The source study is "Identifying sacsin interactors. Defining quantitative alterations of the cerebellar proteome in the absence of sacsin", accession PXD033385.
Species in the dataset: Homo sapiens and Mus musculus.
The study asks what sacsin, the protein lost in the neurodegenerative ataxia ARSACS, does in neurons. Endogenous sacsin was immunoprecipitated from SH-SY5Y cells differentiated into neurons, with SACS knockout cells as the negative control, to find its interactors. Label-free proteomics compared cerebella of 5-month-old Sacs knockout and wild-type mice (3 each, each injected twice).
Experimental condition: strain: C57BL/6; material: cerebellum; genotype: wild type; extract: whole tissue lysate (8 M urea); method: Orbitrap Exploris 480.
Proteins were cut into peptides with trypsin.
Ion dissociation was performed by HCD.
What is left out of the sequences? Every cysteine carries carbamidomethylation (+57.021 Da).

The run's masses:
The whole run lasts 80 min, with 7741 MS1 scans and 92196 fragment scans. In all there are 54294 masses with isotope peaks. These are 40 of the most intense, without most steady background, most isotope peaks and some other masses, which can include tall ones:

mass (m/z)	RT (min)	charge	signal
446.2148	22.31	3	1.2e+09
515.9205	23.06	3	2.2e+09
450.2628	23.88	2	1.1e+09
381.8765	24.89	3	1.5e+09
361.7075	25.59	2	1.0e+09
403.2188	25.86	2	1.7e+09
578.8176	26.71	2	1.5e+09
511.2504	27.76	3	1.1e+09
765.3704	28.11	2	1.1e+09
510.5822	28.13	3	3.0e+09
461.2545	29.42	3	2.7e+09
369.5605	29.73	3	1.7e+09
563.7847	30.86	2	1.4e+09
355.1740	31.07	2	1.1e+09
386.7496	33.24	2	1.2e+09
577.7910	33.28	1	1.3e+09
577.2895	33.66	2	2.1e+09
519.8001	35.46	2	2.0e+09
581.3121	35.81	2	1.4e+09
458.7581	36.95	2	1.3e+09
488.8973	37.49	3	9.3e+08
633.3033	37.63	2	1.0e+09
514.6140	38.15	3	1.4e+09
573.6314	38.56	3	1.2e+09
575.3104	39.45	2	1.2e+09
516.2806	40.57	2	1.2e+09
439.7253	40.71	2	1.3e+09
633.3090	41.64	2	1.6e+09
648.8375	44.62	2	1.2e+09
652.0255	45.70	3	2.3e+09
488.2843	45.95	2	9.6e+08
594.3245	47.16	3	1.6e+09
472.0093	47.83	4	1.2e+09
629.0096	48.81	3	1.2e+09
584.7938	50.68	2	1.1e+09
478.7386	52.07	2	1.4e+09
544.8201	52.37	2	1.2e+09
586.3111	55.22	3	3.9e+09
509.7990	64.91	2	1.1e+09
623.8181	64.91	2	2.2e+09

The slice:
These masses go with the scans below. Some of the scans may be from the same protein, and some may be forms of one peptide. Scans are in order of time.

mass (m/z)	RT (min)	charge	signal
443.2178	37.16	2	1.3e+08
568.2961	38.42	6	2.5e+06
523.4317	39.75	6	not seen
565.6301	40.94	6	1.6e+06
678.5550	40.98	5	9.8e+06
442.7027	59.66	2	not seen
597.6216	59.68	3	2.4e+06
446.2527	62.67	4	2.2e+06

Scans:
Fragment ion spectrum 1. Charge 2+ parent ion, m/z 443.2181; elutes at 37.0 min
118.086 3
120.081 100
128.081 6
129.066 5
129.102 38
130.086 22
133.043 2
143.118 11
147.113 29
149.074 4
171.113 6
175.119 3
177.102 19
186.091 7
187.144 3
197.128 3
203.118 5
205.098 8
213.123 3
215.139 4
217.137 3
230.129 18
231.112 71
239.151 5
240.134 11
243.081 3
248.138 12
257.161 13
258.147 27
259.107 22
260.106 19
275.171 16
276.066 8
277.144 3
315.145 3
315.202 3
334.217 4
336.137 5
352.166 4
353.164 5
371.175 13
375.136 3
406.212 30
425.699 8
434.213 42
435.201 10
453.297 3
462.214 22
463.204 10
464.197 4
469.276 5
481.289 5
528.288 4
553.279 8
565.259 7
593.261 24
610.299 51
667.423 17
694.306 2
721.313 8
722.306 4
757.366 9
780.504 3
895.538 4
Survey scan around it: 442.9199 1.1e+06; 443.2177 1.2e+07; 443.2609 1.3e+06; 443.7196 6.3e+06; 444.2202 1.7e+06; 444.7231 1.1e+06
Candidates, best first: {"QFGFMQK": 0.99}
Protein: Inositol 1,4,5-trisphosphate-gated calcium channel ITPR1 (Itpr1, P11881)
Fragment assignments:
118.086 3 unknown
120.081 100 immonium F
128.081 6 unknown
129.066 5 unknown
129.102 38 y1-18
130.086 22 y1-17
133.043 2 unknown
143.118 11 unknown
147.113 29 y1
149.074 4 unknown
171.113 6 unknown
175.119 3 unknown
177.102 19 FG-28 internal
186.091 7 unknown
187.144 3 unknown
197.128 3 unknown
203.118 5 unknown
205.098 8 FG internal
213.123 3 unknown
215.139 4 unknown
217.137 3 unknown
230.129 18 unknown
231.112 71 unknown
239.151 5 unknown
240.134 11 unknown
243.081 3 unknown
248.138 12 a2
257.161 13 y2-18
258.147 27 y2-17
259.107 22 b2-17
260.106 19 MQ internal
275.171 16 y2
276.066 8 unknown
277.144 3 y4^2
315.145 3 b3-18
315.202 3 unknown
334.217 4 unknown
336.137 5 GFM internal
352.166 4 FGF internal
353.164 5 unknown
371.175 13 unknown
375.136 3 unknown
406.212 30 y3
425.699 8 unknown
434.213 42 precursor-18^2
435.201 10 unknown
453.297 3 unknown
462.214 22 b4-18
463.204 10 b4-17
464.197 4 GFMQ internal
469.276 5 unknown
481.289 5 unknown
528.288 4 unknown
553.279 8 y4
565.259 7 unknown
593.261 24 b5-18
610.299 51 y5
667.423 17 unknown
694.306 2 unknown
721.313 8 b6-18
722.306 4 unknown
757.366 9 y6
780.504 3 unknown
895.538 4 unknown

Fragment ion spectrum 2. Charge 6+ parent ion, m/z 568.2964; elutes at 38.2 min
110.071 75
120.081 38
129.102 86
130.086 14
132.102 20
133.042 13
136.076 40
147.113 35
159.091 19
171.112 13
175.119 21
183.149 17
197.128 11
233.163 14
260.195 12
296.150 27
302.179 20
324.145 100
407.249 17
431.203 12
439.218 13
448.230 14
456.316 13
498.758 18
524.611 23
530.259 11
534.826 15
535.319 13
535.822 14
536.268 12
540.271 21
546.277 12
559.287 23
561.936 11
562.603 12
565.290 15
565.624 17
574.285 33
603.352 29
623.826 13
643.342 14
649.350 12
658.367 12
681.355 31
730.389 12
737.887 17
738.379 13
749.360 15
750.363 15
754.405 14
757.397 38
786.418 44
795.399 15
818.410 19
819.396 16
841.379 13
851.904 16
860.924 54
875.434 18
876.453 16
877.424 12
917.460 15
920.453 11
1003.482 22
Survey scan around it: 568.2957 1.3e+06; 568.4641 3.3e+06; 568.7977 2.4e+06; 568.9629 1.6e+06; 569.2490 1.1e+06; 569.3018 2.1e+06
Candidates, best first: {"LRHLCTNTWVHSTNIPIDKEEEKPVM[Oxidation]LK": 0.90}
Protein: Inositol 1,4,5-trisphosphate-gated calcium channel ITPR1 (Itpr1, P11881)
Fragment assignments:
110.071 75 immonium H
120.081 38 unknown
129.102 86 y1-18
130.086 14 y1-17
132.102 20 unknown
133.042 13 immonium C(cam)
136.076 40 unknown
147.113 35 y1
159.091 19 immonium W
171.112 13 unknown
175.119 21 unknown
183.149 17 unknown
197.128 11 unknown
233.163 14 unknown
260.195 12 y2
296.150 27 unknown
302.179 20 y5^2
324.145 100 unknown
407.249 17 b3
431.203 12 unknown
439.218 13 b7-18^2
448.230 14 b7^2
456.316 13 unknown
498.758 18 b8^2
524.611 23 y13^3
530.259 11 unknown
534.826 15 unknown
535.319 13 unknown
535.822 14 unknown
536.268 12 b13^3
540.271 21 unknown
546.277 12 unknown
559.287 23 unknown
561.936 11 unknown
562.603 12 unknown
565.290 15 precursor-18^6
565.624 17 unknown
574.285 33 b14^3
603.352 29 y5
623.826 13 unknown
643.342 14 unknown
649.350 12 y11-64^2
658.367 12 unknown
681.355 31 y11^2
730.389 12 unknown
737.887 17 y12^2
738.379 13 unknown
749.360 15 unknown
750.363 15 unknown
754.405 14 unknown
757.397 38 unknown
786.418 44 y13^2
795.399 15 b13-17^2
818.410 19 unknown
819.396 16 unknown
841.379 13 unknown
851.904 16 b14-18^2
860.924 54 b14^2
875.434 18 unknown
876.453 16 unknown
877.424 12 unknown
917.460 15 b15^2
920.453 11 unknown
1003.482 22 unknown

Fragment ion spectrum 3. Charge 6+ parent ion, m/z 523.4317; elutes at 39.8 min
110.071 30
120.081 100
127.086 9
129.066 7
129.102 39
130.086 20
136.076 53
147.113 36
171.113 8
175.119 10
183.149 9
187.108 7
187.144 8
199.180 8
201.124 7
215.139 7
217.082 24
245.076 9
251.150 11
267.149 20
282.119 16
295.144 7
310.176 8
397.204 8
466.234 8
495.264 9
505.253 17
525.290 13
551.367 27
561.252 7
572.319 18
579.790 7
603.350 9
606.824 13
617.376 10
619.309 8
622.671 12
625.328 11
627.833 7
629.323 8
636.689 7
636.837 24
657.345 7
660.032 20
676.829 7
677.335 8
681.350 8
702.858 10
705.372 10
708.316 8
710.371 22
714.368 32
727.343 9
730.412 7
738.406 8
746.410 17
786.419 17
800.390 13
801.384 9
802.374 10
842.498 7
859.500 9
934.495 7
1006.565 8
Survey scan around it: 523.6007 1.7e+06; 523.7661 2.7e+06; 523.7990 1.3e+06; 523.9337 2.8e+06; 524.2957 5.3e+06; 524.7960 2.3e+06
Compared with scan 2, the neutral mass is about 269.19 Da lighter. Shared peaks include that scan's y1, y5, y11^2 and y13^2.
Candidates, best first: {"HLCTNTWVHSTNIPIDKEEEKPVM[Oxidation]LK": 0.90}
Protein: Inositol 1,4,5-trisphosphate-gated calcium channel ITPR1 (Itpr1, P11881)
Fragment assignments:
110.071 30 immonium H
120.081 100 unknown
127.086 9 unknown
129.066 7 unknown
129.102 39 y1-18
130.086 20 y1-17
136.076 53 unknown
147.113 36 y1
171.113 8 unknown
175.119 10 unknown
183.149 9 unknown
187.108 7 unknown
187.144 8 unknown
199.180 8 unknown
201.124 7 unknown
215.139 7 unknown
217.082 24 unknown
245.076 9 unknown
251.150 11 b2
267.149 20 unknown
282.119 16 unknown
295.144 7 unknown
310.176 8 unknown
397.204 8 unknown
466.234 8 unknown
495.264 9 y8^2
505.253 17 unknown
525.290 13 unknown
551.367 27 unknown
561.252 7 unknown
572.319 18 unknown
579.790 7 unknown
603.350 9 y5
606.824 13 unknown
617.376 10 unknown
619.309 8 unknown
622.671 12 unknown
625.328 11 unknown
627.833 7 unknown
629.323 8 unknown
636.689 7 unknown
636.837 24 unknown
657.345 7 unknown
660.032 20 unknown
676.829 7 unknown
677.335 8 unknown
681.350 8 y11^2
702.858 10 unknown
705.372 10 unknown
708.316 8 unknown
710.371 22 unknown
714.368 32 unknown
727.343 9 unknown
730.412 7 unknown
738.406 8 unknown
746.410 17 unknown
786.419 17 y13^2
800.390 13 unknown
801.384 9 unknown
802.374 10 b20^3
842.498 7 unknown
859.500 9 unknown
934.495 7 unknown
1006.565 8 unknown

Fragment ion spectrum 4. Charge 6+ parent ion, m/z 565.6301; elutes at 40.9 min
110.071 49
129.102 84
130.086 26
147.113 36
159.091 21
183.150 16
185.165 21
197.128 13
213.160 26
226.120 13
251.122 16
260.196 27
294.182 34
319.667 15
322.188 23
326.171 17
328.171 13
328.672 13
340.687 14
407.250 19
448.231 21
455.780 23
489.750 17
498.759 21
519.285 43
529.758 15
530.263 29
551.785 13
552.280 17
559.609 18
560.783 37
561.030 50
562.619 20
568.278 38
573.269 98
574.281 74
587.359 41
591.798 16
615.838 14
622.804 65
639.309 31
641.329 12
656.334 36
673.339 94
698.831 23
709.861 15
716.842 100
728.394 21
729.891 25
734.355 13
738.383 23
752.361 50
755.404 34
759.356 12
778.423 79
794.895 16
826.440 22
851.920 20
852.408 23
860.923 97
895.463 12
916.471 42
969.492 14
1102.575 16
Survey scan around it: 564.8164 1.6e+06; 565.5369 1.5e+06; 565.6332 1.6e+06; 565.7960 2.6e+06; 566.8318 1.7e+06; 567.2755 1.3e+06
Against scan 2, the neutral mass is about 16.00 Da lighter. The peaks in common include that scan's b3, b7^2, b8^2, b14^2, b14^3, y1 and y2. Shifted by that mass, divided by the ion's charge: scan 2's y5 to 587.359, y5^2 to 294.182, y12^2 to 729.891, y13^2 to 778.423, y13^3 to 519.285.
Candidates, best first: {"LRHLCTNTWVHSTNIPIDKEEEKPVMLK": 0.99}
Protein: Inositol 1,4,5-trisphosphate-gated calcium channel ITPR1 (Itpr1, P11881)
Fragment assignments:
110.071 49 immonium H
129.102 84 y1-18
130.086 26 y1-17
147.113 36 y1
159.091 21 immonium W
183.150 16 unknown
185.165 21 unknown
197.128 13 PV internal
213.160 26 unknown
226.120 13 unknown
251.122 16 unknown
260.196 27 y2
294.182 34 y5^2
319.667 15 unknown
322.188 23 unknown
326.171 17 PID internal
328.171 13 PVM internal
328.672 13 unknown
340.687 14 b5^2
407.250 19 b3
448.231 21 b7^2
455.780 23 unknown
489.750 17 b8-18^2
498.759 21 b8^2
519.285 43 y13^3
529.758 15 unknown
530.263 29 unknown
551.785 13 y9^2
552.280 17 unknown
559.609 18 unknown
560.783 37 unknown
561.030 50 unknown
562.619 20 precursor-18^6
568.278 38 unknown
573.269 98 unknown
574.281 74 b14^3
587.359 41 y5
591.798 16 b9^2
615.838 14 y10^2
622.804 65 unknown
639.309 31 unknown
641.329 12 b10^2
656.334 36 unknown
673.339 94 unknown
698.831 23 unknown
709.861 15 b11^2
716.842 100 unknown
728.394 21 unknown
729.891 25 y12^2
734.355 13 unknown
738.383 23 unknown
752.361 50 unknown
755.404 34 unknown
759.356 12 unknown
778.423 79 y13^2
794.895 16 b13-18^2
826.440 22 y14-17^2
851.920 20 b14-18^2
852.408 23 b14-17^2
860.923 97 b14^2
895.463 12 b7
916.471 42 unknown
969.492 14 unknown
1102.575 16 y9

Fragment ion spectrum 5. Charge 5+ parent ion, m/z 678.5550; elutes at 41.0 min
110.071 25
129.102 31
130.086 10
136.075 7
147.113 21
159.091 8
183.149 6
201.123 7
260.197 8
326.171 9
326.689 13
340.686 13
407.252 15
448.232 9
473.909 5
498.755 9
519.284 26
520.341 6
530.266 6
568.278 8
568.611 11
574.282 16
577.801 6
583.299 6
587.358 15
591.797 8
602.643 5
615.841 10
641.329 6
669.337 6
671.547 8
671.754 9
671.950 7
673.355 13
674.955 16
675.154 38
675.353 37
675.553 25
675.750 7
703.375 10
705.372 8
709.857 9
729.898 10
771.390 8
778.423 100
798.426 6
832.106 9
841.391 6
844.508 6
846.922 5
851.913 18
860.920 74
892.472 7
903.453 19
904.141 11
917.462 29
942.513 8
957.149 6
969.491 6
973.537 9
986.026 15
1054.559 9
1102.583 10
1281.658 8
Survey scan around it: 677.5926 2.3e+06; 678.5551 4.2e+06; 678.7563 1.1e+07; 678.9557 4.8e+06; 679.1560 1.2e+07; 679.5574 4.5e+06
The same neutral mass as scan 4, in a different charge state and at about the same time. Shared peaks include scan 4's y1, y2, y5, y9, y10^2, y12^2, y13^2 and y13^3.
Candidates, best first: {"LRHLCTNTWVHSTNIPIDKEEEKPVMLK": 0.99}
Protein: Inositol 1,4,5-trisphosphate-gated calcium channel ITPR1 (Itpr1, P11881)
Fragment assignments:
110.071 25 immonium H
129.102 31 y1-18
130.086 10 y1-17
136.075 7 unknown
147.113 21 y1
159.091 8 immonium W
183.149 6 unknown
201.123 7 unknown
260.197 8 y2
326.171 9 PID internal
326.689 13 unknown
340.686 13 b5^2
407.252 15 b3
448.232 9 b7^2
473.909 5 unknown
498.755 9 b8^2
519.284 26 y13^3
520.341 6 unknown
530.266 6 unknown
568.278 8 unknown
568.611 11 unknown
574.282 16 b14^3
577.801 6 unknown
583.299 6 unknown
587.358 15 y5
591.797 8 b9^2
602.643 5 unknown
615.841 10 y10^2
641.329 6 b10^2
669.337 6 unknown
671.547 8 unknown
671.754 9 unknown
671.950 7 unknown
673.355 13 y11^2
674.955 16 precursor-18^5
675.154 38 precursor-17^5
675.353 37 precursor-17^5+i
675.553 25 precursor-17^5+2i
675.750 7 precursor-17^5+3i
703.375 10 y18^3
705.372 8 unknown
709.857 9 b11^2
729.898 10 y12^2
771.390 8 unknown
778.423 100 y13^2
798.426 6 y20^3
832.106 9 y21^3
841.391 6 unknown
844.508 6 unknown
846.922 5 unknown
851.913 18 b14-18^2
860.920 74 b14^2
892.472 7 unknown
903.453 19 unknown
904.141 11 unknown
917.462 29 b15^2
942.513 8 y16^2
957.149 6 y24^3
969.491 6 unknown
973.537 9 y8
986.026 15 y17^2
1054.559 9 y18^2
1102.583 10 y9
1281.658 8 b10

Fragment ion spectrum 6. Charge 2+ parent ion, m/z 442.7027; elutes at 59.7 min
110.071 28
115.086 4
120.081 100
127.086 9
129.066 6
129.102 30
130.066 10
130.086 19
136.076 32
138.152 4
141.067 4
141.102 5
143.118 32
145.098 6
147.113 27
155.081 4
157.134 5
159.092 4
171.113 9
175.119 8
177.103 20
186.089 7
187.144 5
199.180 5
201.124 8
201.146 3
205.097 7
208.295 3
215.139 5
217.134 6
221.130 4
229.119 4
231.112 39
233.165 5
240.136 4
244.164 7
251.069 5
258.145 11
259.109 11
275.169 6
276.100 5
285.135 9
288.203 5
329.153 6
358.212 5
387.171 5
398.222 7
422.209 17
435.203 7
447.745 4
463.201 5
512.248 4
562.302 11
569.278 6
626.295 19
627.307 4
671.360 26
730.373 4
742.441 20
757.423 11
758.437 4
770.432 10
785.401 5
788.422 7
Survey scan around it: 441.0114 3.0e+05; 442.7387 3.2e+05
Candidates, best first: {"[Gln->pyro-Glu]-QFGFM[Oxidation]QK": 0.99}
Protein: Inositol 1,4,5-trisphosphate-gated calcium channel ITPR1 (Itpr1, P11881)
Fragment assignments:
110.071 28 unknown
115.086 4 unknown
120.081 100 immonium F
127.086 9 unknown
129.066 6 unknown
129.102 30 y1-18
130.066 10 unknown
130.086 19 y1-17
136.076 32 unknown
138.152 4 unknown
141.067 4 unknown
141.102 5 unknown
143.118 32 unknown
145.098 6 unknown
147.113 27 y1
155.081 4 unknown
157.134 5 unknown
159.092 4 unknown
171.113 9 unknown
175.119 8 unknown
177.103 20 unknown
186.089 7 unknown
187.144 5 unknown
199.180 5 unknown
201.124 8 unknown
201.146 3 unknown
205.097 7 unknown
208.295 3 unknown
215.139 5 unknown
217.134 6 unknown
221.130 4 unknown
229.119 4 unknown
231.112 39 a2
233.165 5 unknown
240.136 4 unknown
244.164 7 unknown
251.069 5 unknown
258.145 11 y2-17
259.109 11 b2
275.169 6 y2
276.100 5 unknown
285.135 9 unknown
288.203 5 unknown
329.153 6 unknown
358.212 5 y3-64
387.171 5 unknown
398.222 7 unknown
422.209 17 y3
435.203 7 a4
447.745 4 unknown
463.201 5 b4
512.248 4 unknown
562.302 11 y5-64
569.278 6 y4
626.295 19 y5
627.307 4 unknown
671.360 26 unknown
730.373 4 unknown
742.441 20 unknown
757.423 11 unknown
758.437 4 unknown
770.432 10 unknown
785.401 5 unknown
788.422 7 unknown

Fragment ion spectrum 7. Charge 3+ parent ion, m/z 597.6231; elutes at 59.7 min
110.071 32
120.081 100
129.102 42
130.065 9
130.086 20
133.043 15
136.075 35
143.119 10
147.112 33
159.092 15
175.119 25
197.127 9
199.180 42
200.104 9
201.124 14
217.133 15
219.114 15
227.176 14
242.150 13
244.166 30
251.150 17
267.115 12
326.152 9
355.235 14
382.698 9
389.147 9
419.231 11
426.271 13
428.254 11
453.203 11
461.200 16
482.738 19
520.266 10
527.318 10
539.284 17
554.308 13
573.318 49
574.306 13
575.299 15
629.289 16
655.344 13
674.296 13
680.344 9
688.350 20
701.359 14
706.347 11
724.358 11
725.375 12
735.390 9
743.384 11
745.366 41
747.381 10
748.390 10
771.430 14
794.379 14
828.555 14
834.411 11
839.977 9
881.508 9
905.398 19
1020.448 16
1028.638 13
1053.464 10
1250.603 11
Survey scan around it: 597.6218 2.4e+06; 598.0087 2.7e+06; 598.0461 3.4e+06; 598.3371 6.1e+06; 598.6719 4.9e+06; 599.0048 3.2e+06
Candidates, best first: {"LLQAPFTDCGDGPMLR": 0.99}
Protein: Inositol 1,4,5-trisphosphate-gated calcium channel ITPR1 (Itpr1, P11881)
Fragment assignments:
110.071 32 unknown
120.081 100 immonium F
129.102 42 unknown
130.065 9 unknown
130.086 20 unknown
133.043 15 immonium C(cam)
136.075 35 unknown
143.119 10 unknown
147.112 33 unknown
159.092 15 unknown
175.119 25 y1
197.127 9 unknown
199.180 42 a2
200.104 9 unknown
201.124 14 unknown
217.133 15 unknown
219.114 15 unknown
227.176 14 b2
242.150 13 unknown
244.166 30 unknown
251.150 17 unknown
267.115 12 unknown
326.152 9 unknown
355.235 14 b3
382.698 9 unknown
389.147 9 unknown
419.231 11 unknown
426.271 13 b4
428.254 11 unknown
453.203 11 y8^2
461.200 16 PFTD internal
482.738 19 unknown
520.266 10 unknown
527.318 10 unknown
539.284 17 unknown
554.308 13 unknown
573.318 49 y5
574.306 13 unknown
575.299 15 unknown
629.289 16 unknown
655.344 13 unknown
674.296 13 y12-18^2
680.344 9 unknown
688.350 20 y6
701.359 14 unknown
706.347 11 unknown
724.358 11 unknown
725.375 12 unknown
735.390 9 unknown
743.384 11 unknown
745.366 41 y7
747.381 10 unknown
748.390 10 unknown
771.430 14 unknown
794.379 14 unknown
828.555 14 unknown
834.411 11 unknown
839.977 9 unknown
881.508 9 unknown
905.398 19 y8
1020.448 16 unknown
1028.638 13 unknown
1053.464 10 unknown
1250.603 11 unknown

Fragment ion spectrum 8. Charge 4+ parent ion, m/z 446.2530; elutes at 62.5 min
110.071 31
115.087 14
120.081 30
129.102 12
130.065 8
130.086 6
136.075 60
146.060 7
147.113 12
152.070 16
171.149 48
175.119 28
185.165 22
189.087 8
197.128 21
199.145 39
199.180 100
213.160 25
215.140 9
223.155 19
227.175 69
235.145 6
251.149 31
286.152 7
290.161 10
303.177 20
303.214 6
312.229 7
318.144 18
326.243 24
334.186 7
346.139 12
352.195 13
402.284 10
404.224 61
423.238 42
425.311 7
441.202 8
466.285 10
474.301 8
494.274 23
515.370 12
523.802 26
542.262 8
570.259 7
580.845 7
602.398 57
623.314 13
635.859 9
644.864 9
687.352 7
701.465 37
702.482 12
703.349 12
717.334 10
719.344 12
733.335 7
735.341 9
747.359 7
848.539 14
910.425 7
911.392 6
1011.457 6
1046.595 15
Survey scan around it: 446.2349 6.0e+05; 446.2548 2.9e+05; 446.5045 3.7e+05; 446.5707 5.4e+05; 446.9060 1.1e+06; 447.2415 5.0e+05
Candidates, best first: {"HITAAEIDT[Dehydrated]FVSLVRK": 0.85, "HITAAEID[Dehydrated]TFVSLVRK": 0.05}
Localization is not certain.
Protein: Inositol 1,4,5-trisphosphate-gated calcium channel ITPR1 (Itpr1, P11881)
Fragment assignments (top candidate):
110.071 31 immonium H
115.087 14 unknown
120.081 30 immonium F
129.102 12 y1-18
130.065 8 unknown
130.086 6 y1-17
136.075 60 unknown
146.060 7 unknown
147.113 12 y1
152.070 16 unknown
171.149 48 unknown
175.119 28 unknown
185.165 22 unknown
189.087 8 unknown
197.128 21 unknown
199.145 39 unknown
199.180 100 unknown
213.160 25 unknown
215.140 9 unknown
223.155 19 a2
227.175 69 unknown
235.145 6 unknown
251.149 31 b2
286.152 7 unknown
290.161 10 unknown
303.177 20 unknown
303.214 6 y2
312.229 7 unknown
318.144 18 unknown
326.243 24 unknown
334.186 7 b3-18
346.139 12 DT[Dehydrated]F internal
352.195 13 b3
402.284 10 y3
404.224 61 unknown
423.238 42 b4
425.311 7 unknown
441.202 8 unknown
466.285 10 y8^2
474.301 8 unknown
494.274 23 b5
515.370 12 y4
523.802 26 y9^2
542.262 8 unknown
570.259 7 unknown
580.845 7 unknown
602.398 57 y5
623.314 13 b6
635.859 9 y11-18^2
644.864 9 y11^2
687.352 7 unknown
701.465 37 y6
702.482 12 unknown
703.349 12 unknown
717.334 10 unknown
719.344 12 unknown
733.335 7 unknown
735.341 9 unknown
747.359 7 unknown
848.539 14 y7
910.425 7 unknown
911.392 6 unknown
1011.457 6 unknown
1046.595 15 y9

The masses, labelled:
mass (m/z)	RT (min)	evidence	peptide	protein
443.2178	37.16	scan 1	QFGFMQK	Itpr1
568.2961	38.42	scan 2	LRHLCTNTWVHSTNIPIDKEEEKPVM[Oxidation]LK	Itpr1
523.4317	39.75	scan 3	HLCTNTWVHSTNIPIDKEEEKPVM[Oxidation]LK	Itpr1
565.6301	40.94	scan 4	LRHLCTNTWVHSTNIPIDKEEEKPVMLK	Itpr1
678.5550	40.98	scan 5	LRHLCTNTWVHSTNIPIDKEEEKPVMLK	Itpr1
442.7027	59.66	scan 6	[Gln->pyro-Glu]-QFGFM[Oxidation]QK	Itpr1
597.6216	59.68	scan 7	LLQAPFTDCGDGPMLR	Itpr1
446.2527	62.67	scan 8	HITAAEIDT[Dehydrated]FVSLVRK (site uncertain)	Itpr1

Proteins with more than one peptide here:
- Scans 1, 2, 3, 4, 5, 6, 7 and 8: 5 peptides of Inositol 1,4,5-trisphosphate-gated calcium channel ITPR1 (Itpr1, P11881). These scans cover residues 390-417, 522-537, 577-583 and 609-624 of its 2749 residues.